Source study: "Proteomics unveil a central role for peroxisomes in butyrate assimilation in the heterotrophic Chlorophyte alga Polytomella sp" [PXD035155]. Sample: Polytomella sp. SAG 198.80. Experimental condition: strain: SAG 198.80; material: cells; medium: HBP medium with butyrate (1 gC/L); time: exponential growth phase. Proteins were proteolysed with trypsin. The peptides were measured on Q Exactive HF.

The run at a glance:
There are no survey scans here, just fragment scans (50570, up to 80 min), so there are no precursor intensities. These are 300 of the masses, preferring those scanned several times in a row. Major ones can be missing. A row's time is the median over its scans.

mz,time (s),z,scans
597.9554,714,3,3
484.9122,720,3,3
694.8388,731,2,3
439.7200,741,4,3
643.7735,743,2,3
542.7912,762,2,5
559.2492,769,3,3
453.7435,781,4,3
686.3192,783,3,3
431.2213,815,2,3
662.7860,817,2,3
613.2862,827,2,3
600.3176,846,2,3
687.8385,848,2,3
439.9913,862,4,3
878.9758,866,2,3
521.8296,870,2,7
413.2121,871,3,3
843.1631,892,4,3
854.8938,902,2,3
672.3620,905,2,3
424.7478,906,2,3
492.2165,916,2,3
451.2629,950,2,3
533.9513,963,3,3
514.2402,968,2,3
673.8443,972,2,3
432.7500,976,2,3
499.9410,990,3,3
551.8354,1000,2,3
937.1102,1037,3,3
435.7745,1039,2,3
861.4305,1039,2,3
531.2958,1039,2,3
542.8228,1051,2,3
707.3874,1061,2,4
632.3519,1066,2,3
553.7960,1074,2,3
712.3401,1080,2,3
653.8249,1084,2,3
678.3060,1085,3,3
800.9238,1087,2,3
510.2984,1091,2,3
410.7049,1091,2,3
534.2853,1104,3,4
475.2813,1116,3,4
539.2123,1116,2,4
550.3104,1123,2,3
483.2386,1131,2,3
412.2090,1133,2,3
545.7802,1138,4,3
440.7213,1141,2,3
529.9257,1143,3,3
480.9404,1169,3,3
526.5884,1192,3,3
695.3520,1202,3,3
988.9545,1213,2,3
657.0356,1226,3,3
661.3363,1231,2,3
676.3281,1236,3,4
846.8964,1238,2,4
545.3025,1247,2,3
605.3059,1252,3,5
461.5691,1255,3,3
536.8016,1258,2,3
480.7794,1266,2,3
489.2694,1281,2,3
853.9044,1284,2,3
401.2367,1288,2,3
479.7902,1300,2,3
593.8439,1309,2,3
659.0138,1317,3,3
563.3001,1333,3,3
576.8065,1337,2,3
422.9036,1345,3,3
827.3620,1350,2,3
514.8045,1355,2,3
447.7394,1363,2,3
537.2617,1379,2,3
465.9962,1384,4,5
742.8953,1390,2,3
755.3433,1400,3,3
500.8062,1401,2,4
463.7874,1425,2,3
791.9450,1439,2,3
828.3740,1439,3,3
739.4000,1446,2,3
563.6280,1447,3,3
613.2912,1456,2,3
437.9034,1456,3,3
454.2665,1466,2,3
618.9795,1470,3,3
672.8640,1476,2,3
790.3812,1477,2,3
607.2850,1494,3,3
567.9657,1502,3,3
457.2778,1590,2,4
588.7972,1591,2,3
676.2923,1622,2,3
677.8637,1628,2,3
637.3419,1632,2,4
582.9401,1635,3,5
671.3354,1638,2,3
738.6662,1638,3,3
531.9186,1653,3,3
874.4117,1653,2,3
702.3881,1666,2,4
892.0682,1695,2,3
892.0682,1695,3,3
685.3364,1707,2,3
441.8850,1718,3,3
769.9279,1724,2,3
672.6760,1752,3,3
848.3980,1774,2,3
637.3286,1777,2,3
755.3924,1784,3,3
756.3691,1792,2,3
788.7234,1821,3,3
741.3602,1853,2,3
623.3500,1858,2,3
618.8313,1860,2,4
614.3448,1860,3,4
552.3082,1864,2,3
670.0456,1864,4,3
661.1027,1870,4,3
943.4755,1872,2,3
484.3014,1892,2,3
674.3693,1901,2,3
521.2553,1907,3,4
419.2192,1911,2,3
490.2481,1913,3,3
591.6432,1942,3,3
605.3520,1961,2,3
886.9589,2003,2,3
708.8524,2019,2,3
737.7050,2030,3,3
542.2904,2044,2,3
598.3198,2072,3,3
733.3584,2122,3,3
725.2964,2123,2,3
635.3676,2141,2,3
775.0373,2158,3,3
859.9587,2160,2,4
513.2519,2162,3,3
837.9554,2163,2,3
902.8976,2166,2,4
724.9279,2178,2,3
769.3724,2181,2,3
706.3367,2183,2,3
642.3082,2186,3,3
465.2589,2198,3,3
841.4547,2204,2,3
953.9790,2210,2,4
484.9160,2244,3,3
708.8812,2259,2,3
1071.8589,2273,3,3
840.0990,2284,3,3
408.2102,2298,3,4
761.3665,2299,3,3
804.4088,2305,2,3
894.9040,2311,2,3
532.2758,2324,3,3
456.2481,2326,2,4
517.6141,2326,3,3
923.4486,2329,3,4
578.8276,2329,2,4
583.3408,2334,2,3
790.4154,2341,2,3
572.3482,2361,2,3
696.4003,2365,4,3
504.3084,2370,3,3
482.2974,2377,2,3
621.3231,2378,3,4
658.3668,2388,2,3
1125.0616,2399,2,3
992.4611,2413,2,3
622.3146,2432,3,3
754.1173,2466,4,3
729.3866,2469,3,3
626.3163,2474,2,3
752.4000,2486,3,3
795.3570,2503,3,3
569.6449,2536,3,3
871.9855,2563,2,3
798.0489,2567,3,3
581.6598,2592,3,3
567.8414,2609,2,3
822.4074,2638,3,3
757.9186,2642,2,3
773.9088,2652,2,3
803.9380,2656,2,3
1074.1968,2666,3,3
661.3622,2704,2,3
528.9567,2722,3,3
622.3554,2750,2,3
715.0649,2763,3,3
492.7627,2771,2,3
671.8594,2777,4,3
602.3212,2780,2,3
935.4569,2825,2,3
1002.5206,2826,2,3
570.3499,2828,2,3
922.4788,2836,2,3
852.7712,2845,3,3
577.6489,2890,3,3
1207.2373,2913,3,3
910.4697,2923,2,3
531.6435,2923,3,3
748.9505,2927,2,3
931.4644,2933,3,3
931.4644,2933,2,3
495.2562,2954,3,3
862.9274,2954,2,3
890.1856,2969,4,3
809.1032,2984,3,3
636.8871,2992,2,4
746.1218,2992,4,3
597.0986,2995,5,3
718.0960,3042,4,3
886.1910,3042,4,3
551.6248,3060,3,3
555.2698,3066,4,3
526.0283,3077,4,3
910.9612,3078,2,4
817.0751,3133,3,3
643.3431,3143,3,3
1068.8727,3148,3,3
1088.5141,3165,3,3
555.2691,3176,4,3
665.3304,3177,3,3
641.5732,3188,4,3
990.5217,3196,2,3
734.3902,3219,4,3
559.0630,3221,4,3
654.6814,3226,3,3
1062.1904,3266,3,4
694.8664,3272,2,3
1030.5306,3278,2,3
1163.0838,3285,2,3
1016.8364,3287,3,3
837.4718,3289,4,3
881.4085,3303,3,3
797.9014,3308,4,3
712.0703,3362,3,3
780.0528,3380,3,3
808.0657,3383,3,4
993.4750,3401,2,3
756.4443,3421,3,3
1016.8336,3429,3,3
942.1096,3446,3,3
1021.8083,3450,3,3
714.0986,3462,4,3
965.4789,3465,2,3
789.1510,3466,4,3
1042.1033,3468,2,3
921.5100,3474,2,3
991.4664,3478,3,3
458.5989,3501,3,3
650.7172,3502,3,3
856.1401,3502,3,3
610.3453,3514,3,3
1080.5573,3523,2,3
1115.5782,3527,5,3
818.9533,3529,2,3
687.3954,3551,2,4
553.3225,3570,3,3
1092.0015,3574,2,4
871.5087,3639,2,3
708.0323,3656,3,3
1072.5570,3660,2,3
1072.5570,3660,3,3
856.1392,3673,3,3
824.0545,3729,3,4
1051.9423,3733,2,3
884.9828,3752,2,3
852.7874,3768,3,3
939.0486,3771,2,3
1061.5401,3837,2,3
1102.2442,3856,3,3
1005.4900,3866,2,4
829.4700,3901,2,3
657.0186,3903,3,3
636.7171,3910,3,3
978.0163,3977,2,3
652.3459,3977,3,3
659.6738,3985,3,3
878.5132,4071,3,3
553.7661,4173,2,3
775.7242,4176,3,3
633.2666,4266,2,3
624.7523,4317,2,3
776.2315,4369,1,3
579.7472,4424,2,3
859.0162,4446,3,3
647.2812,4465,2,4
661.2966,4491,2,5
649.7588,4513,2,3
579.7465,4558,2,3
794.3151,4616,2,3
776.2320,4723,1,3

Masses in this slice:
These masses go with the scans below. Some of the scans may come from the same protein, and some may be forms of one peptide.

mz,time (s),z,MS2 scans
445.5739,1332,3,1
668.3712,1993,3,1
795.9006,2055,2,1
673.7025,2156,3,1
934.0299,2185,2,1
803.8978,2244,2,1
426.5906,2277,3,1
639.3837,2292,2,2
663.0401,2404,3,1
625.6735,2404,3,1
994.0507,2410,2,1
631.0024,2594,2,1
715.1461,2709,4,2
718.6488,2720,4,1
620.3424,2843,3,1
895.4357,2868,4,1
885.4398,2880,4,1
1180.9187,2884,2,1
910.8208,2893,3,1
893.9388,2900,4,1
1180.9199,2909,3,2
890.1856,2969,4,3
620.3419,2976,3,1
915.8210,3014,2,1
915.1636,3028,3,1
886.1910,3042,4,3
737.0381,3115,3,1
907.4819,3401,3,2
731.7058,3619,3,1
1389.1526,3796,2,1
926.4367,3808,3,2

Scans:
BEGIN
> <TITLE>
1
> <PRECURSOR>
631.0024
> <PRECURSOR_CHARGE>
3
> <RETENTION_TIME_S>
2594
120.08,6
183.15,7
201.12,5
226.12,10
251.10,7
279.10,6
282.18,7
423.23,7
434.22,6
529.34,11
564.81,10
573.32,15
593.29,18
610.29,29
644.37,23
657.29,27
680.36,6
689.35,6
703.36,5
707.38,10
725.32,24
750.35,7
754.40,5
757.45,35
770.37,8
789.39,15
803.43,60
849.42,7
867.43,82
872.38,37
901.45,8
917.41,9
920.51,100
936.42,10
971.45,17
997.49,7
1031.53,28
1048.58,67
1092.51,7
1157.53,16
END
Peak assignments: 201.12 -> b(2) | 282.18 -> b(3)-18 | 423.23 -> y(3) | 434.22 -> y(7)(2+) | 657.29 -> y(5) | 770.37 -> y(6) | 803.43 -> y(7)-64 | 849.42 -> y(7)-18 | 867.43 -> y(7)
Interpretation: VTVLGAAGGIGQPLSM[Oxidation]LM[Dioxidation]K - tentative, 40%
Protein: Malate dehydrogenase (PPAR00522_LOCUS17819, A0A6U0Y689, Polytomella parva), if the peptide is right

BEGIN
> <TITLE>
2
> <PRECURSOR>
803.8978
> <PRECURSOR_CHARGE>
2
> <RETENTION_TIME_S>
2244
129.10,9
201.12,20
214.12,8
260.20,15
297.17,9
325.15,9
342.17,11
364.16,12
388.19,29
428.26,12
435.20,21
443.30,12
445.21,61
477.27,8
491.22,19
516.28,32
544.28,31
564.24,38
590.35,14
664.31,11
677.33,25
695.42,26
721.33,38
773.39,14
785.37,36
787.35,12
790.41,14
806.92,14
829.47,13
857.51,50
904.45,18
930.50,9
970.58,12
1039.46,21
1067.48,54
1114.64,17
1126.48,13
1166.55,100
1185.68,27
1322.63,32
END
Peak assignments: 129.10 -> y(1)-18 | 214.12 -> b(2) | 325.15 -> b(4)-17 | 342.17 -> b(4) | 364.16 -> y(3) | 435.20 -> y(4) | 564.24 -> y(5) | 677.33 -> y(6) | 773.39 -> y(7)-17 | 790.41 -> y(7) | 904.45 -> y(8) | 1067.48 -> y(9) | 1166.55 -> y(10) | 1322.63 -> y(12)
Interpretation: VNAGVVM[Dioxidation]NLIEAC[Carbamidomethyl]GK - good, 90%
Protein: Malate dehydrogenase (PPAR00522_LOCUS17819, A0A6U0Y689, Polytomella parva)

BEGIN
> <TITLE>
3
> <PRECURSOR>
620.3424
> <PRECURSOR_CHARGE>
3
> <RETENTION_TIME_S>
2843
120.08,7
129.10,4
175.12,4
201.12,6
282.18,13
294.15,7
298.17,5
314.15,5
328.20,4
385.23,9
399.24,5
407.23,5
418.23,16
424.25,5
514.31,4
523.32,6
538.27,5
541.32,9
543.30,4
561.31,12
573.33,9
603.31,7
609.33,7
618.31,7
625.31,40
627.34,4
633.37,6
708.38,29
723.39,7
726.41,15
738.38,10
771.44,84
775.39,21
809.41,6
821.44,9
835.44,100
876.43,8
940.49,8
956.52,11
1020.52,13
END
Peak assignments: 129.10 -> y(1)-18 | 201.12 -> b(2) | 282.18 -> b(3)-18 | 294.15 -> y(2) | 298.17 -> int(PLS) | 407.23 -> y(3) | 418.23 -> y(7)(2+) | 523.32 -> b(6)-18 | 538.27 -> y(4) | 561.31 -> y(5)-64 | 625.31 -> y(5) | 726.41 -> b(9) | 738.38 -> y(6) | 771.44 -> y(7)-64 | 821.44 -> y(17)-17(2+) | 835.44 -> y(7) | 956.52 -> y(9)-64 | 1020.52 -> y(9)
Interpretation: VTVLGAAGGIGQPLSMLM[Oxidation]K - firm, 99%
Protein: Malate dehydrogenase (PPAR00522_LOCUS17819, A0A6U0Y689, Polytomella parva)

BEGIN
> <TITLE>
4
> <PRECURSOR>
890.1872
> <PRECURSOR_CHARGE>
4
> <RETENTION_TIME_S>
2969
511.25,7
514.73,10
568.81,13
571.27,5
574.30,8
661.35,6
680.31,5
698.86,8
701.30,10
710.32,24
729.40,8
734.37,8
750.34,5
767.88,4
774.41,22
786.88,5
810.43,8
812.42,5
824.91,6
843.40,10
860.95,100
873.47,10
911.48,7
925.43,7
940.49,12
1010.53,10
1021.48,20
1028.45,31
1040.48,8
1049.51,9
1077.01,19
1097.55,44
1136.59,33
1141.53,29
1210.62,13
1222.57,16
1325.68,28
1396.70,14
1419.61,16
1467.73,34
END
Peak assignments: 511.25 -> int(PGVAAD) | 514.73 -> b(9)(2+) | 571.27 -> b(10)(2+) | 574.30 -> y(17)(3+) | 698.86 -> y(13)(2+) | 701.30 -> b(12)-18(2+) | 710.32 -> b(12)(2+) | 734.37 -> y(14)(2+) | 774.41 -> y(7) | 812.42 -> y(16)(2+) | 860.95 -> y(17)(2+) | 873.47 -> y(8) | 911.48 -> y(18)(2+) | 1010.53 -> y(9) | 1028.45 -> b(9) | 1097.55 -> y(10) | 1141.53 -> b(10) | 1222.57 -> b(23)-17(2+) | 1325.68 -> y(12) | 1396.70 -> y(13) | 1419.61 -> b(12)
Interpretation: M[Oxidation]N[Deamidated]SQVSHLNLYDLFGTPGVAADISHVNTNAQVK - tentative, 40%; alternatively M[Oxidation]NSQVSHLN[Deamidated]LYDLFGTPGVAADISHVNTNAQVK - tentative, 40%
Protein: Malate dehydrogenase (PPAR00522_LOCUS17819, A0A6U0Y689, Polytomella parva), if the peptide is right

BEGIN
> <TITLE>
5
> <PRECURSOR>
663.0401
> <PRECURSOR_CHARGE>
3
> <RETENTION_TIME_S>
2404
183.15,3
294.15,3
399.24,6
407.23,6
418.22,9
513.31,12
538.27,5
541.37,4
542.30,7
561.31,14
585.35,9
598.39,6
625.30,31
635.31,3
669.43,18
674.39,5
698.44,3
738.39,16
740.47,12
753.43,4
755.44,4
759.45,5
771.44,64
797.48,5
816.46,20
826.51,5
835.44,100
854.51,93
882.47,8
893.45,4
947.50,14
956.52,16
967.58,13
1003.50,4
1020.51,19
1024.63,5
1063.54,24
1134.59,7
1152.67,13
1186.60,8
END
Compared with scan 3, this peptide measures about 128.09 Da heavier. The peaks in common include that scan's y(2), y(3), y(4), y(5), y(6), y(7), y(7)(2+) and y(9). Moved by the same mass: that scan's b(9) to 854.51 (b(10) here).
Peak assignments: 294.15 -> y(2) | 407.23 -> y(3) | 418.22 -> y(7)(2+) | 538.27 -> y(4) | 541.37 -> b(5) | 542.30 -> int(PLSML) | 561.31 -> y(5)-64 | 598.39 -> b(6) | 625.30 -> y(5) | 669.43 -> b(7) | 674.39 -> y(6)-64 | 738.39 -> y(6) | 740.47 -> b(8) | 771.44 -> y(7)-64 | 797.48 -> b(9) | 826.51 -> a(10) | 835.44 -> y(7) | 854.51 -> b(10) | 956.52 -> y(9)-64 | 967.58 -> b(11) | 1003.50 -> y(9)-17 | 1020.51 -> y(9) | 1152.67 -> b(13)
Interpretation: KVTVLGAAGGIGQPLSMLM[Oxidation]K - firm, 98%
Protein: Malate dehydrogenase (PPAR00522_LOCUS17819, A0A6U0Y689, Polytomella parva)

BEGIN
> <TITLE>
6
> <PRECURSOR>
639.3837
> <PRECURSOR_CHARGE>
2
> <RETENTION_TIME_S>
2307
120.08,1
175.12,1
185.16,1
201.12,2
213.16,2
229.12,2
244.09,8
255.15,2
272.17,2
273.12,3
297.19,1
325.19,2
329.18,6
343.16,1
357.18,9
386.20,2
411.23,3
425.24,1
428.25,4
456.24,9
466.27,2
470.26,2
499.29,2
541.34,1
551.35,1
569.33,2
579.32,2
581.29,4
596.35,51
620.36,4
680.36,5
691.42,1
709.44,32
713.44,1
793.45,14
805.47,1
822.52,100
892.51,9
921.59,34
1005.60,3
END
Peak assignments: 175.12 -> y(1) | 185.16 -> int(LV-28) | 201.12 -> int(DL-28) | 213.16 -> int(LV) | 229.12 -> int(DL) | 244.09 -> b(3) | 255.15 -> y(2)-17 | 272.17 -> y(2) | 325.19 -> int(PAGV) | 329.18 -> a(4) | 357.18 -> b(4) | 428.25 -> a(5) | 456.24 -> b(5) | 499.29 -> y(5) | 569.33 -> b(6) | 579.32 -> y(6)-17 | 596.35 -> y(6) | 709.44 -> y(7) | 822.52 -> y(8) | 921.59 -> y(9)
Interpretation: GADLVIIPAGVPR - firm, 99%
Protein: Malate dehydrogenase (PPAR00522_LOCUS17819, A0A6U0Y689, Polytomella parva)

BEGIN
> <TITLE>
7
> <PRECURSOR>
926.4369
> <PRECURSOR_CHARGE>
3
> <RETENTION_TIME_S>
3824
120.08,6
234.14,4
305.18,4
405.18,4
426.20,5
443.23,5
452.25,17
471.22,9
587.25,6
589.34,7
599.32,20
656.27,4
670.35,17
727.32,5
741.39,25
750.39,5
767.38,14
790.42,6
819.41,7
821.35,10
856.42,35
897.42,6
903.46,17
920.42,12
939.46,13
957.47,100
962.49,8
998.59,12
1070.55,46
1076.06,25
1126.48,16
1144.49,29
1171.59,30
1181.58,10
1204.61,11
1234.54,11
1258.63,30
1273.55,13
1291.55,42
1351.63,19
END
Peak assignments: 120.08 -> Imm-F | 234.14 -> y(2) | 305.18 -> y(3) | 405.18 -> int(DAAF) | 443.23 -> a(5) | 452.25 -> y(4) | 471.22 -> b(5) | 587.25 -> int(PTVEC[Carbamidomethyl]) | 599.32 -> y(5) | 670.35 -> y(6) | 741.39 -> y(7) | 750.39 -> b(8)-18 | 856.42 -> y(8) | 897.42 -> b(9) | 920.42 -> prec-18(3+) | 939.46 -> y(9)-18 | 957.47 -> y(9) | 1070.55 -> y(10) | 1126.48 -> b(11)-18 | 1144.49 -> b(11) | 1171.59 -> y(11) | 1258.63 -> y(12) | 1273.55 -> b(12)-18 | 1291.55 -> b(12) | 1351.63 -> y(25)-18(2+)
Interpretation: GLN[Deamidated]GQPTVEC[Carbamidomethyl]SFVESTLTDAAFFASK - good, 95%
Protein: Malate dehydrogenase (PPAR00522_LOCUS17819, A0A6U0Y689, Polytomella parva)

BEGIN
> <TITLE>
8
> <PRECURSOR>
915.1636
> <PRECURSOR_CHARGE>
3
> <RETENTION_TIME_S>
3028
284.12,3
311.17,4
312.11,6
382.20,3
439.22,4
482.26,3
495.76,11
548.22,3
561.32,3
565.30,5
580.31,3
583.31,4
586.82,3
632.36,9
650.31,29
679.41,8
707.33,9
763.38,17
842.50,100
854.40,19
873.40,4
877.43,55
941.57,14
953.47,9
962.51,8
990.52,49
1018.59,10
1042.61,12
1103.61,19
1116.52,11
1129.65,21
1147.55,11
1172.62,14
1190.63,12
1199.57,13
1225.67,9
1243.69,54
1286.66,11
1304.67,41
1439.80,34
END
Peak assignments: 284.12 -> a(2) | 311.17 -> int(NPV) | 312.11 -> b(2) | 382.20 -> b(7)(2+) | 439.22 -> b(8)(2+) | 482.26 -> int(PIAAE) | 495.76 -> b(9)(2+) | 561.32 -> y(5) | 583.31 -> int(PIAAET) | 586.82 -> b(11)-18(2+) | 632.36 -> y(6) | 650.31 -> b(6) | 763.38 -> b(7) | 842.50 -> y(8) | 877.43 -> b(8) | 941.57 -> y(9) | 990.52 -> b(9) | 1042.61 -> y(10) | 1103.61 -> b(10) | 1129.65 -> y(11) | 1172.62 -> b(11)-18 | 1190.63 -> b(11) | 1225.67 -> y(12)-18 | 1243.69 -> y(12) | 1286.66 -> b(12)-18 | 1304.67 -> b(12) | 1439.80 -> y(14)
Interpretation: HC[Propionamide]PGAILNIISNPVNSTVPIAAETLK - fair, 75%
Protein: Malate dehydrogenase (PPAR00522_LOCUS17819, A0A6U0Y689, Polytomella parva), if the peptide is right

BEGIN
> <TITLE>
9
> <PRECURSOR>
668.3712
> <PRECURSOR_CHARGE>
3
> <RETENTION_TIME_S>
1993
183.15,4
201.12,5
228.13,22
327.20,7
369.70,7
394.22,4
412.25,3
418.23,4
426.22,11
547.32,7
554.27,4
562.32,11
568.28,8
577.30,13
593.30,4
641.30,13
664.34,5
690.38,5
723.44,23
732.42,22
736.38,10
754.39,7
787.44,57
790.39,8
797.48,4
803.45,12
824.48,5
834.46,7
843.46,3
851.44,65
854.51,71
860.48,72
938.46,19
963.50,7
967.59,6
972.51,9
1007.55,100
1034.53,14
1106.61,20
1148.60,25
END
Against scan 5, the neutral mass is about 15.99 Da heavier. Shared peaks include scan 5's b(9), b(10) and b(11). Shifted by that mass, divided by the ion's charge: that scan's y(4) to 554.27, y(5) to 641.30, y(6) to 754.39, y(7) to 851.44, y(7)(2+) to 426.22.
Peak assignments: 228.13 -> int(GGI) | 394.22 -> y(7)-64(2+) | 426.22 -> y(7)(2+) | 554.27 -> y(4) | 577.30 -> y(5)-64 | 641.30 -> y(5) | 723.44 -> b(8)-17 | 736.38 -> y(6)-18 | 754.39 -> y(6) | 787.44 -> y(7)-64 | 797.48 -> b(9) | 851.44 -> y(7) | 854.51 -> b(10) | 967.59 -> b(11)
Interpretation: KVTVLGAAGGIGQPLSM[Oxidation]LM[Oxidation]K - good, 90%
Protein: Malate dehydrogenase (PPAR00522_LOCUS17819, A0A6U0Y689, Polytomella parva)

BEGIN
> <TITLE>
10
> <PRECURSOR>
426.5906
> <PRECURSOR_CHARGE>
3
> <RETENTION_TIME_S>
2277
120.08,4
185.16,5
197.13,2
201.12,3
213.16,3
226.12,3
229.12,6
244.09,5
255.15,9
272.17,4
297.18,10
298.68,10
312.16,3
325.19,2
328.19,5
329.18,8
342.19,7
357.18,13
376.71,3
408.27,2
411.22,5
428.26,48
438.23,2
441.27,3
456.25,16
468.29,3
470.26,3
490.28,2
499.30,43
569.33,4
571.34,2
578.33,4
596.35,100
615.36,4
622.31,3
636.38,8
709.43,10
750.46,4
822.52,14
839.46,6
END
Same neutral mass as scan 6, in a different charge state and at about the same time. Recurring here: that scan's b(4), b(5), b(6), y(2), y(5), y(6), y(7) and y(8).
Peak assignments: 185.16 -> int(LV-28) | 197.13 -> int(VP) | 201.12 -> int(DL-28) | 213.16 -> int(LV) | 226.12 -> int(PAG) | 229.12 -> int(DL) | 244.09 -> b(3) | 255.15 -> y(2)-17 | 272.17 -> y(2) | 298.68 -> y(6)(2+) | 325.19 -> int(PAGV) | 328.19 -> int(DLV) | 329.18 -> a(4) | 357.18 -> b(4) | 428.26 -> y(4) | 438.23 -> b(5)-18 | 441.27 -> int(DLVI) | 456.25 -> b(5) | 499.30 -> y(5) | 569.33 -> b(6) | 596.35 -> y(6) | 709.43 -> y(7) | 822.52 -> y(8)
Interpretation: GADLVIIPAGVPR - firm, 99%
Protein: Malate dehydrogenase (PPAR00522_LOCUS17819, A0A6U0Y689, Polytomella parva)

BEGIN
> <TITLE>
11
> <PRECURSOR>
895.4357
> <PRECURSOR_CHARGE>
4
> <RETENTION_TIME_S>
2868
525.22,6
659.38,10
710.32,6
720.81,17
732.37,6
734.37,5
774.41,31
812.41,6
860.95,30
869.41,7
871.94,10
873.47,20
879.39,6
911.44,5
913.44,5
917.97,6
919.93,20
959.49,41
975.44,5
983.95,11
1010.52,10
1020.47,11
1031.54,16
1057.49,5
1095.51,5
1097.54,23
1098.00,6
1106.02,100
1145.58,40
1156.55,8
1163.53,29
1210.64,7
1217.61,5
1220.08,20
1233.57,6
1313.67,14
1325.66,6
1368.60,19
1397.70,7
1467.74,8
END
Peak assignments: 720.81 -> b(12)(2+) | 734.37 -> y(14)(2+) | 774.41 -> y(7) | 812.41 -> y(16)(2+) | 860.95 -> y(17)(2+) | 873.47 -> y(8) | 879.39 -> b(15)(2+) | 1010.52 -> y(9) | 1097.54 -> y(10) | 1210.64 -> y(11) | 1220.08 -> y(23)(2+) | 1325.66 -> y(12) | 1467.74 -> y(14)
Interpretation: M[Oxidation]NSQVSHLNLYDLFGTPGVAADISHVNTNAQVK with a sodium ion in place of a proton (+21.982 Da); the site is not settled - tentative, 40%
Protein: Malate dehydrogenase (PPAR00522_LOCUS17819, A0A6U0Y689, Polytomella parva), if the peptide is right

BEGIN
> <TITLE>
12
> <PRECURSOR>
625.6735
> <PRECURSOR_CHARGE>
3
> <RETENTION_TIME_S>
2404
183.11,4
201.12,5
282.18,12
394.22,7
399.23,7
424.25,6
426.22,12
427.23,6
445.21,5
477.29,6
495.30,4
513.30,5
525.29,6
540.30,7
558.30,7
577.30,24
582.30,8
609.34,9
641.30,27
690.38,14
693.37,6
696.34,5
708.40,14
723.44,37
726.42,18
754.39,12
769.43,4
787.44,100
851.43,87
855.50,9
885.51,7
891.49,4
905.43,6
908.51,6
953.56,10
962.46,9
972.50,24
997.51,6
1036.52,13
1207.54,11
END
Against scan 3, the neutral mass is about 15.99 Da heavier. Shared peaks include scan 3's b(2) and b(9). Shifted by that mass, divided by the ion's charge: that scan's y(5) to 641.30, y(6) to 754.39, y(7) to 851.43, y(7)(2+) to 426.22, y(9) to 1036.52.
Peak assignments: 183.11 -> b(2)-18 | 201.12 -> b(2) | 282.18 -> b(3)-18 | 394.22 -> y(7)-64(2+) | 426.22 -> y(7)(2+) | 445.21 -> int(PLSM[Oxidation]) | 558.30 -> int(PLSM[Oxidation]L) | 577.30 -> y(5)-64 | 641.30 -> y(5) | 690.38 -> y(6)-64 | 708.40 -> b(9)-18 | 726.42 -> b(9) | 754.39 -> y(6) | 787.44 -> y(7)-64 | 851.43 -> y(7) | 962.46 -> y(8)-17 | 1036.52 -> y(9)
Interpretation: VTVLGAAGGIGQPLSM[Oxidation]LM[Oxidation]K - good, 90%
Protein: Malate dehydrogenase (PPAR00522_LOCUS17819, A0A6U0Y689, Polytomella parva)

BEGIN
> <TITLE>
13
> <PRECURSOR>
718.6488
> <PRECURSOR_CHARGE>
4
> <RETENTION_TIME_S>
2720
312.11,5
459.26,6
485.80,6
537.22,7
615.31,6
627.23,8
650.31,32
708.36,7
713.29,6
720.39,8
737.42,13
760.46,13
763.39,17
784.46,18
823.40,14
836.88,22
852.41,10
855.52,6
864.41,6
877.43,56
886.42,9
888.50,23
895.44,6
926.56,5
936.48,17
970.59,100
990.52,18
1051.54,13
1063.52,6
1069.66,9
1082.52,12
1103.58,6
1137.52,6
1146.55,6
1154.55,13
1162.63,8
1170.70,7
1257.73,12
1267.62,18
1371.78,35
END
Peak assignments: 312.11 -> b(2) | 485.80 -> y(9)(2+) | 537.22 -> b(5) | 650.31 -> b(6) | 760.46 -> y(7) | 763.39 -> b(7) | 784.46 -> y(15)(2+) | 855.52 -> y(8)-18 | 877.43 -> b(8) | 970.59 -> y(9) | 990.52 -> b(9) | 1069.66 -> y(10) | 1170.70 -> y(11) | 1257.73 -> y(12) | 1371.78 -> y(13)
Interpretation: HC[Propionamide]PGAILNIISNPVNSTVPIAAETLKK - fair, 75%
Protein: Malate dehydrogenase (PPAR00522_LOCUS17819, A0A6U0Y689, Polytomella parva), if the peptide is right

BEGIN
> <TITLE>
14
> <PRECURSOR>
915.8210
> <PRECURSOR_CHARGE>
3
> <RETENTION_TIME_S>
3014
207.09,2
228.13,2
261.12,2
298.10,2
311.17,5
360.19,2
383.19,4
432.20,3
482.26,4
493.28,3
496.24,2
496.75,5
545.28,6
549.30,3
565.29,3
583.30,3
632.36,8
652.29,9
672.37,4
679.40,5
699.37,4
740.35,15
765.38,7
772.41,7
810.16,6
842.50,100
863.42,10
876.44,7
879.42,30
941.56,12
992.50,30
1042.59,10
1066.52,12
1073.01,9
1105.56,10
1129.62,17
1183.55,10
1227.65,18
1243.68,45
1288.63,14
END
Peak assignments: 228.13 -> int(LN) | 298.10 -> b(2) | 311.17 -> int(NPV) | 383.19 -> b(7)(2+) | 482.26 -> int(PIAAE) | 496.75 -> b(9)(2+) | 583.30 -> int(PIAAET) | 632.36 -> y(6) | 652.29 -> b(6) | 842.50 -> y(8) | 879.42 -> b(8) | 941.56 -> y(9) | 992.50 -> b(9) | 1243.68 -> y(12)
Interpretation: HC[Carbamidomethyl]P[Oxidation]GAILNIISNPVNSTVPIAAETLK - speculative, 35%
Protein: Malate dehydrogenase (PPAR00522_LOCUS17819, A0A6U0Y689, Polytomella parva), if the peptide is right

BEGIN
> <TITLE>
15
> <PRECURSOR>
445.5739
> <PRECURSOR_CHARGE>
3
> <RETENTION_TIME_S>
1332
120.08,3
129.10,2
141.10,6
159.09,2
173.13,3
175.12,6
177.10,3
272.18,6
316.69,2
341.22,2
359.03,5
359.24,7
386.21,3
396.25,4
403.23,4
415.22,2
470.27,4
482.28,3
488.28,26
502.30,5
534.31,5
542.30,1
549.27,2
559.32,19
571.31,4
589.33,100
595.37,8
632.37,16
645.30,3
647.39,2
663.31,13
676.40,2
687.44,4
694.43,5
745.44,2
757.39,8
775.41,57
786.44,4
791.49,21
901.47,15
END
Peak assignments: 120.08 -> Imm-F | 175.12 -> y(1) | 177.10 -> a(2) | 359.24 -> y(3) | 415.22 -> b(8)-18(2+) | 470.27 -> y(4)-18 | 488.28 -> y(4) | 542.30 -> y(5)-17 | 549.27 -> b(5) | 559.32 -> y(5) | 645.30 -> b(6)-18 | 663.31 -> b(6) | 786.44 -> y(7) | 901.47 -> y(8)
Interpretation: GFTKDNLAEALR - firm, 99%
Protein: Malate dehydrogenase (PPAR00522_LOCUS17819, A0A6U0Y689, Polytomella parva)

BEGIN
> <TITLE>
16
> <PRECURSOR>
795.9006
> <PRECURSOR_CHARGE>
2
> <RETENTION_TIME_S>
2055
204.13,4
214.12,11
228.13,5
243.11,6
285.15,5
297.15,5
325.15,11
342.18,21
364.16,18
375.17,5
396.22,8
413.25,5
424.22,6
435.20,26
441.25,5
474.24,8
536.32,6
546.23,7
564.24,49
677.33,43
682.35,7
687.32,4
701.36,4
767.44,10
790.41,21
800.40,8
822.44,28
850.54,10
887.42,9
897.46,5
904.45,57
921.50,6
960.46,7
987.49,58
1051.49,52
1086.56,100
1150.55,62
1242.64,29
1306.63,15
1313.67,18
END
Compared with scan 2, the neutral mass is about 15.99 Da lighter. The peaks in common include that scan's b(2), b(4), y(3), y(4), y(5), y(6), y(7) and y(8). Shifted by that mass: that scan's y(9) to 1051.49, y(10) to 1150.55, y(12) to 1306.63.
Peak assignments: 204.13 -> y(2) | 214.12 -> b(2) | 228.13 -> int(NL) | 243.11 -> int(NAG) | 285.15 -> b(3) | 325.15 -> b(4)-17 | 342.18 -> b(4) | 364.16 -> y(3) | 375.17 -> int(M[Oxidation]NL) | 413.25 -> a(5) | 424.22 -> b(5)-17 | 435.20 -> y(4) | 441.25 -> b(5) | 474.24 -> int(VM[Oxidation]NL) | 546.23 -> y(5)-18 | 564.24 -> y(5) | 677.33 -> y(6) | 790.41 -> y(7) | 887.42 -> y(8)-17 | 904.45 -> y(8) | 987.49 -> y(9)-64 | 1051.49 -> y(9) | 1086.56 -> y(10)-64 | 1150.55 -> y(10) | 1306.63 -> y(12)
Interpretation: VNAGVVM[Oxidation]NLIEAC[Carbamidomethyl]GK - firm, 99%
Protein: Malate dehydrogenase (PPAR00522_LOCUS17819, A0A6U0Y689, Polytomella parva)

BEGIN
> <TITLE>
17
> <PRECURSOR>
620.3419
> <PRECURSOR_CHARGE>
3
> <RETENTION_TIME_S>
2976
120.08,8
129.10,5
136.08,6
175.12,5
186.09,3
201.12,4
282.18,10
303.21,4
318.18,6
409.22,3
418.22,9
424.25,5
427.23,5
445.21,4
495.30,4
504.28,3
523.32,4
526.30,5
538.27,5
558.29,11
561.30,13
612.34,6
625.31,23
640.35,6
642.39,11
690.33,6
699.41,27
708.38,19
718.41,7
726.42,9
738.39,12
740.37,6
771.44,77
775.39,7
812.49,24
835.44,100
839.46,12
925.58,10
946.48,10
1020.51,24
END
The same precursor as scan 3, but 2 min later. Shared peaks include that scan's b(2), b(9), y(4), y(5), y(6), y(7), y(7)(2+) and y(9).
Peak assignments: 129.10 -> y(1)-18 | 186.09 -> int(GQ) | 201.12 -> b(2) | 282.18 -> b(3)-18 | 409.22 -> y(7)-18(2+) | 418.22 -> y(7)(2+) | 523.32 -> b(6)-18 | 538.27 -> y(4) | 561.30 -> y(5)-64 | 625.31 -> y(5) | 726.42 -> b(9) | 738.39 -> y(6) | 771.44 -> y(7)-64 | 835.44 -> y(7) | 1020.51 -> y(9)
Interpretation: VTVLGAAGGIGQPLSMLM[Oxidation]K - tentative, 60%; alternatively VTVLGAAGGIGQPLSM[Oxidation]LMK - speculative, 30%
Protein: Malate dehydrogenase (PPAR00522_LOCUS17819, A0A6U0Y689, Polytomella parva)

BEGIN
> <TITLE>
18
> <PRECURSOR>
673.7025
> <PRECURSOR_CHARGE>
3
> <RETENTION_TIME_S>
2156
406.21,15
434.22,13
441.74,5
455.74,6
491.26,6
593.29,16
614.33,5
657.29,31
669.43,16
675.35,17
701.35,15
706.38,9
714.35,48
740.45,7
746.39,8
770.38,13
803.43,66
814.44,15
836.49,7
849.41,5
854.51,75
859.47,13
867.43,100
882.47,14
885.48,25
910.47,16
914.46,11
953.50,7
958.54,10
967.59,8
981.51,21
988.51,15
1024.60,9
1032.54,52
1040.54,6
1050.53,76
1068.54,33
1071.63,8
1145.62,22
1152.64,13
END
Peak assignments: 434.22 -> y(7)(2+) | 593.29 -> y(5)-64 | 657.29 -> y(5) | 669.43 -> b(7) | 706.38 -> y(6)-64 | 770.38 -> y(6) | 803.43 -> y(7)-64 | 836.49 -> b(10)-18 | 849.41 -> y(7)-18 | 854.51 -> b(10) | 867.43 -> y(7) | 967.59 -> b(11) | 988.51 -> y(9)-64 | 1024.60 -> b(12)
Interpretation: KVTVLGAAGGIGQPLSM[Oxidation]LM[Dioxidation]K - tentative, 40%
Protein: Malate dehydrogenase (PPAR00522_LOCUS17819, A0A6U0Y689, Polytomella parva), if the peptide is right

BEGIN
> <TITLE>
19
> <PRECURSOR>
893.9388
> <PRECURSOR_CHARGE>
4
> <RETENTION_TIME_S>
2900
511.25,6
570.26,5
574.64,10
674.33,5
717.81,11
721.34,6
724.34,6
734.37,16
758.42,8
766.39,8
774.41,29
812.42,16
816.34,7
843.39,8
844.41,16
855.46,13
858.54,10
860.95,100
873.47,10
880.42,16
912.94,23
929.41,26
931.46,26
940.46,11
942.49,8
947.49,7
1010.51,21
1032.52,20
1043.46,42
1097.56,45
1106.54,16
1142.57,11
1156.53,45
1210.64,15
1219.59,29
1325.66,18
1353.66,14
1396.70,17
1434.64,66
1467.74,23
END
Peak assignments: 511.25 -> int(PGVAAD) | 570.26 -> b(10)-17(2+) | 717.81 -> b(12)(2+) | 734.37 -> y(14)(2+) | 774.41 -> y(7) | 812.42 -> y(16)(2+) | 816.34 -> b(7) | 855.46 -> y(8)-18 | 860.95 -> y(17)(2+) | 873.47 -> y(8) | 929.41 -> b(8) | 931.46 -> y(19)-17(2+) | 1010.51 -> y(9) | 1043.46 -> b(9) | 1097.56 -> y(10) | 1156.53 -> b(10) | 1210.64 -> y(11) | 1325.66 -> y(12) | 1396.70 -> y(13) | 1434.64 -> b(12) | 1467.74 -> y(14)
Interpretation: M[Dioxidation]NSQVSHLNLYDLFGTPGVAADISHVNTNAQVK - speculative, 35%
Protein: Malate dehydrogenase (PPAR00522_LOCUS17819, A0A6U0Y689, Polytomella parva), if the peptide is right

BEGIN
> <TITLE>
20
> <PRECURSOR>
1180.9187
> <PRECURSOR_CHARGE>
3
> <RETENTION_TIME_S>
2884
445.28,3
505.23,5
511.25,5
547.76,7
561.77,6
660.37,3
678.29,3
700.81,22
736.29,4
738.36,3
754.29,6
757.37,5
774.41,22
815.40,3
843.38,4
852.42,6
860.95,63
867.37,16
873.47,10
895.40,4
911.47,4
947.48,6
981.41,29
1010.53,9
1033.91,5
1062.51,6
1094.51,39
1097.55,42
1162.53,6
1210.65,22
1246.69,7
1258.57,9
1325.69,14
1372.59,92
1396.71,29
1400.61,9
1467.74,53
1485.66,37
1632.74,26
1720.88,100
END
Peak assignments: 445.28 -> y(4) | 511.25 -> int(PGVAAD) | 660.37 -> y(6) | 757.37 -> y(7)-17 | 774.41 -> y(7) | 860.95 -> y(17)(2+) | 873.47 -> y(8) | 911.47 -> y(18)(2+) | 1010.53 -> y(9) | 1097.55 -> y(10) | 1210.65 -> y(11) | 1325.69 -> y(12) | 1396.71 -> y(13) | 1467.74 -> y(14) | 1720.88 -> y(17)
Interpretation: MNSQVSHLNLYDLFGTPGVAADISHVNTNAQVK - good, 90%
Protein: Malate dehydrogenase (PPAR00522_LOCUS17819, A0A6U0Y689, Polytomella parva)

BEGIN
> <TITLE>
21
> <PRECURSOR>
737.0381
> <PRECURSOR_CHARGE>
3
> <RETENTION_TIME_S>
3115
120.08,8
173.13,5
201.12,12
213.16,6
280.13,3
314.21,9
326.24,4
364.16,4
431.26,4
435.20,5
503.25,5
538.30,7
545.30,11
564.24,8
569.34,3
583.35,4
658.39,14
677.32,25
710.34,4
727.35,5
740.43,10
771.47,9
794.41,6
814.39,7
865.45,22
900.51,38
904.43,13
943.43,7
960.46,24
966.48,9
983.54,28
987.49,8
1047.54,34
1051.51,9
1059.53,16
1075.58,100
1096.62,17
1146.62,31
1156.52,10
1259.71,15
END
Against scan 16, the neutral mass is about 618.31 Da heavier. Shared peaks include that scan's y(3), y(4), y(5), y(6), y(8) and y(9). Shifted by that mass: scan 16's b(4) to 960.46 (b(9) here), b(5) to 1059.53 (b(10) here).
Peak assignments: 120.08 -> Imm-F | 364.16 -> y(3) | 435.20 -> y(4) | 564.24 -> y(5) | 677.32 -> y(6) | 710.34 -> b(13)(2+) | 814.39 -> b(7)-18 | 904.43 -> y(8) | 943.43 -> b(9)-17 | 960.46 -> b(9) | 987.49 -> y(9)-64 | 1047.54 -> y(19)(2+) | 1051.51 -> y(9) | 1059.53 -> b(10)
Interpretation: DDLFKVNAGVVM[Oxidation]NLIEAC[Carbamidomethyl]GK - good, 90%
Protein: Malate dehydrogenase (PPAR00522_LOCUS17819, A0A6U0Y689, Polytomella parva)

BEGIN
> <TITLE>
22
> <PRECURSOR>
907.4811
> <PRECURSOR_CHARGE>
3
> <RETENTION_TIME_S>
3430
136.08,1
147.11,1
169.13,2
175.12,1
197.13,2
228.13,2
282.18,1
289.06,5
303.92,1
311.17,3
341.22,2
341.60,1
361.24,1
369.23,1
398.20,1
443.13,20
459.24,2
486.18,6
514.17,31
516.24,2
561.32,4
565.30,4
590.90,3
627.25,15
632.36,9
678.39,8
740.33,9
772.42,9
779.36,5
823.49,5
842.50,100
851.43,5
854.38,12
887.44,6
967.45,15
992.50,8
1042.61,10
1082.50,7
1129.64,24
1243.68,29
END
Peak assignments: 147.11 -> y(1) | 169.13 -> int(PV-28) | 197.13 -> int(PV) | 228.13 -> int(LN) | 282.18 -> int(PIA) | 289.06 -> b(2) | 311.17 -> int(NPV) | 341.22 -> int(ILN) | 361.24 -> y(3) | 398.20 -> int(SNPV) | 443.13 -> b(4) | 486.18 -> a(5) | 514.17 -> b(5) | 561.32 -> y(5) | 627.25 -> b(6) | 632.36 -> y(6) | 740.33 -> b(7) | 842.50 -> y(8) | 854.38 -> b(8) | 1042.61 -> y(10) | 1129.64 -> y(11) | 1243.68 -> y(12)
Interpretation: HC[Trioxidation]PGAILNIISNPVNSTVPIAAETLK - good, 90%
Protein: Malate dehydrogenase (PPAR00522_LOCUS17819, A0A6U0Y689, Polytomella parva)

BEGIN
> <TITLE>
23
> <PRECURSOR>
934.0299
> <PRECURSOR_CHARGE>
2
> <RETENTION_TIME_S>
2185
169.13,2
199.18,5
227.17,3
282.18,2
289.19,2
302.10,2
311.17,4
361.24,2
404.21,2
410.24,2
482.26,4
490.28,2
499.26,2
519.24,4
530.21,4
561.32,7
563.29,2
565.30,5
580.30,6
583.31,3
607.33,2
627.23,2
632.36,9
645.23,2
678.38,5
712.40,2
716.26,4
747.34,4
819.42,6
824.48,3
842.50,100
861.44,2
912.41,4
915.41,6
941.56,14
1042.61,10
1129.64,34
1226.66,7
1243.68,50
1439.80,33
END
Relative to scan 22, this peptide measures about 853.38 Da lighter. The peaks in common include that scan's y(3), y(5), y(6), y(8), y(10), y(11) and y(12).
Peak assignments: 199.18 -> a(2) | 227.17 -> b(2) | 282.18 -> int(PIA) | 311.17 -> int(NPV) | 361.24 -> y(3) | 410.24 -> b(4)-18 | 482.26 -> int(PIAAE) | 490.28 -> y(4) | 561.32 -> y(5) | 583.31 -> int(PIAAET) | 607.33 -> b(6)-17 | 632.36 -> y(6) | 824.48 -> y(8)-18 | 842.50 -> y(8) | 941.56 -> y(9) | 1042.61 -> y(10) | 1129.64 -> y(11) | 1226.66 -> y(12)-17 | 1243.68 -> y(12) | 1439.80 -> y(14)
Interpretation: IISNPVNSTVPIAAETLK - firm, 99%
Protein: Malate dehydrogenase (PPAR00522_LOCUS17819, A0A6U0Y689, Polytomella parva)

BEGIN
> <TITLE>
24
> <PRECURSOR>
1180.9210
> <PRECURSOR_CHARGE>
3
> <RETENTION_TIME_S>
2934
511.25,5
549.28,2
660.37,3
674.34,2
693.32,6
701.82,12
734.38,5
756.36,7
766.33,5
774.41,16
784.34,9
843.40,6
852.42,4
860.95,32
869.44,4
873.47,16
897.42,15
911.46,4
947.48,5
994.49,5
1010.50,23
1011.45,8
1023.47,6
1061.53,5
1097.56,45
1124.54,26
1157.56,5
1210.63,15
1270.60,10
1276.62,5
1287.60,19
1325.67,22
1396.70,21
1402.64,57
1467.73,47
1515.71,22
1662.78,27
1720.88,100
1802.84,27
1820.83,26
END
Same precursor as scan 20. Recurring here: that scan's y(10), y(11), y(12), y(13), y(14), y(17), y(17)(2+) and y(18)(2+).
Peak assignments: 549.28 -> y(10)(2+) | 660.37 -> y(6) | 701.82 -> b(12)(2+) | 734.38 -> y(14)(2+) | 766.33 -> b(7)-18 | 774.41 -> y(7) | 784.34 -> b(7) | 860.95 -> y(17)(2+) | 873.47 -> y(8) | 897.42 -> b(8) | 911.46 -> y(18)(2+) | 1011.45 -> b(9) | 1061.53 -> y(21)-17(2+) | 1097.56 -> y(10) | 1124.54 -> b(10) | 1210.63 -> y(11) | 1287.60 -> b(11) | 1325.67 -> y(12) | 1396.70 -> y(13) | 1402.64 -> b(12) | 1467.73 -> y(14) | 1515.71 -> b(13) | 1662.78 -> b(14) | 1720.88 -> y(17) | 1802.84 -> b(16)-18 | 1820.83 -> b(16)
Interpretation: MNSQVSHLNLYDLFGTPGVAADISHVNTNAQVK - firm, 99%
Protein: Malate dehydrogenase (PPAR00522_LOCUS17819, A0A6U0Y689, Polytomella parva)

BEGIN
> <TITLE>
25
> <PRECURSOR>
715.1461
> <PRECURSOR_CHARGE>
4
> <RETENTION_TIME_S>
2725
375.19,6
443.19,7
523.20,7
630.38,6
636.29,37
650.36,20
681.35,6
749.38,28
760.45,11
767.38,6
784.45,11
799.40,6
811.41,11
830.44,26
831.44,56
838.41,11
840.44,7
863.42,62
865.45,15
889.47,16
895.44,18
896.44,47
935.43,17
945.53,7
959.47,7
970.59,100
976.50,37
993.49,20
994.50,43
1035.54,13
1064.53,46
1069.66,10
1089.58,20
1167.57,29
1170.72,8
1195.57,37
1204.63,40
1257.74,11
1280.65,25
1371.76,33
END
Peak assignments: 375.19 -> b(7)(2+) | 523.20 -> b(5) | 636.29 -> b(6) | 749.38 -> b(7) | 760.45 -> y(7) | 784.45 -> y(15)(2+) | 863.42 -> b(8) | 959.47 -> b(9)-17 | 970.59 -> y(9) | 976.50 -> b(9) | 1069.66 -> y(10) | 1089.58 -> b(10) | 1170.72 -> y(11) | 1257.74 -> y(12) | 1371.76 -> y(13)
Interpretation: HC[Carbamidomethyl]PGAILNIISNPVNSTVPIAAETLKK - firm, 99%
Protein: Malate dehydrogenase (PPAR00522_LOCUS17819, A0A6U0Y689, Polytomella parva)

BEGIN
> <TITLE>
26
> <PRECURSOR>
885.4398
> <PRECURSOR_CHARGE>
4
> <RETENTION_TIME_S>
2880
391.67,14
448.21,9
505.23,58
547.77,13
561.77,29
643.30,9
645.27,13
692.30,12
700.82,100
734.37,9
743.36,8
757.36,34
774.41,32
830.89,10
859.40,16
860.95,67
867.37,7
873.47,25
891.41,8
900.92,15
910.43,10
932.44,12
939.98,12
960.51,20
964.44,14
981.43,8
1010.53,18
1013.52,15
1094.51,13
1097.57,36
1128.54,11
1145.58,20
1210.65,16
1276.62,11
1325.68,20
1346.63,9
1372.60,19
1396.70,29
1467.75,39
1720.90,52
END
Peak assignments: 391.67 -> b(7)(2+) | 448.21 -> b(8)(2+) | 505.23 -> b(9)(2+) | 561.77 -> b(10)(2+) | 643.30 -> b(11)(2+) | 645.27 -> b(6) | 692.30 -> b(12)-17(2+) | 700.82 -> b(12)(2+) | 734.37 -> y(14)(2+) | 757.36 -> b(13)(2+) | 774.41 -> y(7) | 830.89 -> b(14)(2+) | 859.40 -> b(15)(2+) | 860.95 -> y(17)(2+) | 873.47 -> y(8) | 900.92 -> b(16)-18(2+) | 939.98 -> y(19)(2+) | 1010.53 -> y(9) | 1013.52 -> y(20)(2+) | 1097.57 -> y(10) | 1210.65 -> y(11) | 1325.68 -> y(12) | 1396.70 -> y(13) | 1467.75 -> y(14) | 1720.90 -> y(17)
Interpretation: M[Oxidation]NS[Dehydrated]QVSHLNLYDLFGTPGVAADISHVNTNAQVK - tentative, 45%; alternatively M[Oxidation]NSQVS[Dehydrated]HLNLYDLFGTPGVAADISHVNTNAQVK - tentative, 45%
Protein: Malate dehydrogenase (PPAR00522_LOCUS17819, A0A6U0Y689, Polytomella parva)

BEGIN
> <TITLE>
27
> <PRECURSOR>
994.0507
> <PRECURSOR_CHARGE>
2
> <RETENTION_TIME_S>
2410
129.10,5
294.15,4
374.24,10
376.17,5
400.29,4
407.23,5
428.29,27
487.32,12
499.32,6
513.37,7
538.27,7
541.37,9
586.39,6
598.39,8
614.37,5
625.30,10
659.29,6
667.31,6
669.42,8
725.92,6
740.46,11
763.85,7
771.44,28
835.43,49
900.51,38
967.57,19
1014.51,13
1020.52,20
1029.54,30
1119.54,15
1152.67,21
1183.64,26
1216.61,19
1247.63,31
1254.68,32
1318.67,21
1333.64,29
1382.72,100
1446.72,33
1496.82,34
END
The same neutral mass as scan 5, in a different charge state and at about the same time. Recurring here: that scan's b(11), b(13), y(2), y(3), y(4), y(5), y(7) and y(9).
Peak assignments: 129.10 -> y(1)-18 | 294.15 -> y(2) | 400.29 -> a(4) | 407.23 -> y(3) | 428.29 -> b(4) | 513.37 -> a(5) | 538.27 -> y(4) | 541.37 -> b(5) | 598.39 -> b(6) | 625.30 -> y(5) | 669.42 -> b(7) | 740.46 -> b(8) | 835.43 -> y(7) | 967.57 -> b(11) | 1020.52 -> y(9) | 1152.67 -> b(13) | 1183.64 -> y(12)-64 | 1247.63 -> y(12) | 1254.68 -> y(13)-64 | 1318.67 -> y(13) | 1446.72 -> y(15)
Interpretation: KVTVLGAAGGIGQPLSMLM[Oxidation]K - good, 90%
Protein: Malate dehydrogenase (PPAR00522_LOCUS17819, A0A6U0Y689, Polytomella parva)

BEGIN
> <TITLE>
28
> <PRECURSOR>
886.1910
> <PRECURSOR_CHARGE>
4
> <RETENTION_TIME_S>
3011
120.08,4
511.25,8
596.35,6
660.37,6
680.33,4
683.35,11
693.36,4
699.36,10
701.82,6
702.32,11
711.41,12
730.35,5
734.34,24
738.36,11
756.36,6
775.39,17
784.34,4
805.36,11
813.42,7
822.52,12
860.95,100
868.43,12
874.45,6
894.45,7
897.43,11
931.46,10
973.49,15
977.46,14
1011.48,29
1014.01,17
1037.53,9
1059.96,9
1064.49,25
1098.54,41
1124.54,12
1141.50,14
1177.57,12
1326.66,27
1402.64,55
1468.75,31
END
Relative to scan 24, this peptide measures about 0.99 Da heavier. Recurring here: that scan's b(7), b(8), b(10), b(12), b(12)(2+) and y(6). Shifted by that mass: scan 24's y(8) to 874.45, y(10) to 1098.54, y(12) to 1326.66, y(14) to 1468.75.
Peak assignments: 120.08 -> Imm-F | 511.25 -> int(PGVAAD) | 660.37 -> y(6) | 699.36 -> y(13)(2+) | 701.82 -> b(12)(2+) | 775.39 -> y(7) | 784.34 -> b(7) | 874.45 -> y(8) | 897.43 -> b(8) | 931.46 -> y(19)-18(2+) | 1011.48 -> b(9) | 1014.01 -> y(20)(2+) | 1064.49 -> b(20)-17(2+) | 1098.54 -> y(10) | 1124.54 -> b(10) | 1326.66 -> y(12) | 1402.64 -> b(12) | 1468.75 -> y(14)
Interpretation: MNSQVSHLNLYDLFGTPGVAADISHVN[Deamidated]TNAQVK - good, 85%
Protein: Malate dehydrogenase (PPAR00522_LOCUS17819, A0A6U0Y689, Polytomella parva)

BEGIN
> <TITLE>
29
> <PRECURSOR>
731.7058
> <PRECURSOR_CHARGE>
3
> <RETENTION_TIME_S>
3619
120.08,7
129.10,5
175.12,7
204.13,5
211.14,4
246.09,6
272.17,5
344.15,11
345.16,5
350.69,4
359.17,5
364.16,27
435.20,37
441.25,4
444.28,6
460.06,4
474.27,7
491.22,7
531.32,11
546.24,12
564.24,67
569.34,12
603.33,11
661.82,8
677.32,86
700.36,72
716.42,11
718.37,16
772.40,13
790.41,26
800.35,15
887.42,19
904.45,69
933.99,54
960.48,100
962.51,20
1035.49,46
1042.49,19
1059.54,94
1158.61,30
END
Compared with scan 21, the neutral mass is about 16.00 Da lighter. Shared peaks include that scan's b(9), b(10), y(3), y(4), y(5) and y(6).
Peak assignments: 120.08 -> Imm-F | 129.10 -> y(1)-18 | 204.13 -> y(2) | 246.09 -> int(MN) | 344.15 -> b(3) | 345.16 -> int(VMN) | 350.69 -> b(6)-18(2+) | 359.17 -> int(MNL) | 364.16 -> y(3) | 435.20 -> y(4) | 491.22 -> b(4) | 546.24 -> y(5)-18 | 564.24 -> y(5) | 677.32 -> y(6) | 700.36 -> b(6)-18 | 718.37 -> b(6) | 772.40 -> y(7)-18 | 790.41 -> y(7) | 887.42 -> y(8)-17 | 904.45 -> y(8) | 960.48 -> b(9) | 1035.49 -> y(9) | 1059.54 -> b(10) | 1158.61 -> b(11)
Interpretation: DDLFKVNAGVVMNLIEAC[Carbamidomethyl]GK - firm, 99%
Protein: Malate dehydrogenase (PPAR00522_LOCUS17819, A0A6U0Y689, Polytomella parva)

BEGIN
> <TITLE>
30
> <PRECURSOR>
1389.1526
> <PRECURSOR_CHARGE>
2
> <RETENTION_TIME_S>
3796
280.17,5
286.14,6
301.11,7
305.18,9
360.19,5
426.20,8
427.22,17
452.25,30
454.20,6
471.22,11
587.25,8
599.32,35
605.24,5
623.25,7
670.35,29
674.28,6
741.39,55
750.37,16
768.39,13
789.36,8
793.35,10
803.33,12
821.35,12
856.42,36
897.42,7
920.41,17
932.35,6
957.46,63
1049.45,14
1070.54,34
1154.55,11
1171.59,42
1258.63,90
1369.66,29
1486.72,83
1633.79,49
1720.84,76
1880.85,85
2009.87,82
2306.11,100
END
The same neutral mass as scan 7, in a different charge state and at about the same time. Shared peaks include that scan's y(5), y(6), y(7), y(8), y(9), y(10), y(11) and y(12).
Peak assignments: 286.14 -> b(3) | 301.11 -> int(N[Deamidated]GQ) | 305.18 -> y(3) | 427.22 -> int(PTVE) | 452.25 -> y(4) | 454.20 -> b(5)-17 | 471.22 -> b(5) | 587.25 -> int(PTVEC[Carbamidomethyl]) | 599.32 -> y(5) | 670.35 -> y(6) | 674.28 -> int(PTVEC[Carbamidomethyl]S) | 741.39 -> y(7) | 750.37 -> b(8)-18 | 768.39 -> b(8) | 856.42 -> y(8) | 897.42 -> b(9) | 957.46 -> y(9) | 1070.54 -> y(10) | 1171.59 -> y(11) | 1258.63 -> y(12) | 1369.66 -> y(13)-18 | 1486.72 -> y(14) | 1633.79 -> y(15) | 1720.84 -> y(16) | 1880.85 -> y(17)
Interpretation: GLN[Deamidated]GQPTVEC[Carbamidomethyl]SFVESTLTDAAFFASK - good, 95%
Protein: Malate dehydrogenase (PPAR00522_LOCUS17819, A0A6U0Y689, Polytomella parva)

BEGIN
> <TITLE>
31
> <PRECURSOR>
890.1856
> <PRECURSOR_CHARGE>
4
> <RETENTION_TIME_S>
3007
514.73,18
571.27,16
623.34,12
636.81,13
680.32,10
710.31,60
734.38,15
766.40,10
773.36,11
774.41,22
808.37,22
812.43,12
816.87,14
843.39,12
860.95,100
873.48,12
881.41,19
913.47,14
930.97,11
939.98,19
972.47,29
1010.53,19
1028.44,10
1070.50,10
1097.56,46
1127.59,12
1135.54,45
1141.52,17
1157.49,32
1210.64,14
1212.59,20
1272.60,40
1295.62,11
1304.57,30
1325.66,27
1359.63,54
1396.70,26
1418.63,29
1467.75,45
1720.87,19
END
Peak assignments: 514.73 -> b(9)(2+) | 571.27 -> b(10)(2+) | 710.31 -> b(12)(2+) | 734.38 -> y(14)(2+) | 774.41 -> y(7) | 812.43 -> y(16)(2+) | 860.95 -> y(17)(2+) | 873.48 -> y(8) | 930.97 -> y(19)-18(2+) | 939.98 -> y(19)(2+) | 1010.53 -> y(9) | 1028.44 -> b(9) | 1097.56 -> y(10) | 1127.59 -> y(22)(2+) | 1141.52 -> b(10) | 1210.64 -> y(11) | 1304.57 -> b(11) | 1325.66 -> y(12) | 1396.70 -> y(13) | 1467.75 -> y(14) | 1720.87 -> y(17)
Interpretation: M[Oxidation]N[Deamidated]SQVSHLNLYDLFGTPGVAADISHVNTNAQVK - tentative, 45%; alternatively M[Oxidation]NSQVSHLN[Deamidated]LYDLFGTPGVAADISHVNTNAQVK - speculative, 35%
Protein: Malate dehydrogenase (PPAR00522_LOCUS17819, A0A6U0Y689, Polytomella parva), if the peptide is right

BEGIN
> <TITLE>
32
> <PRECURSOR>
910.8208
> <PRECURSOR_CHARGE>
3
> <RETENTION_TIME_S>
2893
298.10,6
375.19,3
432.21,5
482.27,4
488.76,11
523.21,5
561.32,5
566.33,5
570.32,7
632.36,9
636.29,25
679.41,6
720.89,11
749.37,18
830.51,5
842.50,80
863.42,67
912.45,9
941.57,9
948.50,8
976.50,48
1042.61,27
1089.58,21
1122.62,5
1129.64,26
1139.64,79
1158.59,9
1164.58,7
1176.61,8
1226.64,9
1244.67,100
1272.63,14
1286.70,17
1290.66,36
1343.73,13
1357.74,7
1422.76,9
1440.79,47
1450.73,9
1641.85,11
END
Against scan 22, this peptide measures about 10.02 Da heavier. Shared peaks include that scan's y(5), y(6), y(8), y(10) and y(11).
Peak assignments: 298.10 -> b(2) | 375.19 -> b(7)(2+) | 432.21 -> b(8)(2+) | 488.76 -> b(9)(2+) | 523.21 -> b(5) | 561.32 -> y(5) | 566.33 -> int(PGAILN) | 632.36 -> y(6) | 636.29 -> b(6) | 720.89 -> y(14)(2+) | 749.37 -> b(7) | 842.50 -> y(8) | 863.42 -> b(8) | 941.57 -> y(9) | 948.50 -> a(9) | 976.50 -> b(9) | 1042.61 -> y(10) | 1089.58 -> b(10) | 1129.64 -> y(11) | 1176.61 -> b(11) | 1244.67 -> y(12) | 1290.66 -> b(12) | 1343.73 -> y(13) | 1440.79 -> y(14)
Interpretation: HC[Carbamidomethyl]PGAILNIISNPVN[Deamidated]STVPIAAETLK - firm, 99%
Protein: Malate dehydrogenase (PPAR00522_LOCUS17819, A0A6U0Y689, Polytomella parva)

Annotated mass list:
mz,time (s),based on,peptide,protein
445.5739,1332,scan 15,GFTKDNLAEALR,Malate dehydrogenase (A0A6U0Y689)
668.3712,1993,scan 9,KVTVLGAAGGIGQPLSM[Oxidation]LM[Oxidation]K,Malate dehydrogenase (A0A6U0Y689)
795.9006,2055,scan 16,VNAGVVM[Oxidation]NLIEAC[Carbamidomethyl]GK,Malate dehydrogenase (A0A6U0Y689)
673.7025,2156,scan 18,KVTVLGAAGGIGQPLSM[Oxidation]LM[Dioxidation]K (only a guess),"Malate dehydrogenase (A0A6U0Y689), if the peptide is right"
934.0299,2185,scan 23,IISNPVNSTVPIAAETLK,Malate dehydrogenase (A0A6U0Y689)
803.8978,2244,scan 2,VNAGVVM[Dioxidation]NLIEAC[Carbamidomethyl]GK,Malate dehydrogenase (A0A6U0Y689)
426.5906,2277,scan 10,GADLVIIPAGVPR,Malate dehydrogenase (A0A6U0Y689)
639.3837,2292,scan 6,GADLVIIPAGVPR,Malate dehydrogenase (A0A6U0Y689)
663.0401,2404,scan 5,KVTVLGAAGGIGQPLSMLM[Oxidation]K,Malate dehydrogenase (A0A6U0Y689)
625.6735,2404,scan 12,VTVLGAAGGIGQPLSM[Oxidation]LM[Oxidation]K,Malate dehydrogenase (A0A6U0Y689)
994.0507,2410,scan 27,KVTVLGAAGGIGQPLSMLM[Oxidation]K,Malate dehydrogenase (A0A6U0Y689)
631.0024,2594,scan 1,VTVLGAAGGIGQPLSM[Oxidation]LM[Dioxidation]K (only a guess),"Malate dehydrogenase (A0A6U0Y689), if the peptide is right"
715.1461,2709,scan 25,HC[Carbamidomethyl]PGAILNIISNPVNSTVPIAAETLKK,Malate dehydrogenase (A0A6U0Y689)
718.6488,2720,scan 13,HC[Propionamide]PGAILNIISNPVNSTVPIAAETLKK (uncertain),"Malate dehydrogenase (A0A6U0Y689), if the peptide is right"
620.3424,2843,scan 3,VTVLGAAGGIGQPLSMLM[Oxidation]K,Malate dehydrogenase (A0A6U0Y689)
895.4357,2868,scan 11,M[Oxidation]NSQVSHLNLYDLFGTPGVAADISHVNTNAQVK with a sodium ion in place of a proton (+21.982 Da) (unlocalised) (only a guess),"Malate dehydrogenase (A0A6U0Y689), if the peptide is right"
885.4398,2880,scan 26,M[Oxidation]NS[Dehydrated]QVSHLNLYDLFGTPGVAADISHVNTNAQVK (site uncertain),Malate dehydrogenase (A0A6U0Y689)
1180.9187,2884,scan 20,MNSQVSHLNLYDLFGTPGVAADISHVNTNAQVK,Malate dehydrogenase (A0A6U0Y689)
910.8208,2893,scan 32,HC[Carbamidomethyl]PGAILNIISNPVN[Deamidated]STVPIAAETLK,Malate dehydrogenase (A0A6U0Y689)
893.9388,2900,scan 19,M[Dioxidation]NSQVSHLNLYDLFGTPGVAADISHVNTNAQVK (only a guess),"Malate dehydrogenase (A0A6U0Y689), if the peptide is right"
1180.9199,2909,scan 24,MNSQVSHLNLYDLFGTPGVAADISHVNTNAQVK,Malate dehydrogenase (A0A6U0Y689)
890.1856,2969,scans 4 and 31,M[Oxidation]N[Deamidated]SQVSHLNLYDLFGTPGVAADISHVNTNAQVK (only a guess),"Malate dehydrogenase (A0A6U0Y689), if the peptide is right"
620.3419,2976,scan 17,VTVLGAAGGIGQPLSMLM[Oxidation]K (site uncertain),Malate dehydrogenase (A0A6U0Y689)
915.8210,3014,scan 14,HC[Carbamidomethyl]P[Oxidation]GAILNIISNPVNSTVPIAAETLK (only a guess),"Malate dehydrogenase (A0A6U0Y689), if the peptide is right"
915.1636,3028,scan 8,HC[Propionamide]PGAILNIISNPVNSTVPIAAETLK (uncertain),"Malate dehydrogenase (A0A6U0Y689), if the peptide is right"
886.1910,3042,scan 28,MNSQVSHLNLYDLFGTPGVAADISHVN[Deamidated]TNAQVK,Malate dehydrogenase (A0A6U0Y689)
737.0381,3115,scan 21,DDLFKVNAGVVM[Oxidation]NLIEAC[Carbamidomethyl]GK,Malate dehydrogenase (A0A6U0Y689)
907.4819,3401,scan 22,HC[Trioxidation]PGAILNIISNPVNSTVPIAAETLK,Malate dehydrogenase (A0A6U0Y689)
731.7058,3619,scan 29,DDLFKVNAGVVMNLIEAC[Carbamidomethyl]GK,Malate dehydrogenase (A0A6U0Y689)
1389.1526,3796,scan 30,GLN[Deamidated]GQPTVEC[Carbamidomethyl]SFVESTLTDAAFFASK,Malate dehydrogenase (A0A6U0Y689)
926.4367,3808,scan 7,GLN[Deamidated]GQPTVEC[Carbamidomethyl]SFVESTLTDAAFFASK,Malate dehydrogenase (A0A6U0Y689)

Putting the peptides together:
- Scans 2, 3, 5, 6, 7, 9, 10, 12, 15, 16, 17, 20, 21, 22, 23, 24, 25, 26, 27, 28, 29, 30 and 32: 11 peptides of Malate dehydrogenase (PPAR00522_LOCUS17819, A0A6U0Y689, Polytomella parva). These scans cover residues 26-103, 110-156 and 264-289 of its 335 residues. Scans 1, 4, 8, 11, 13, 14, 18, 19 and 31 may belong here too.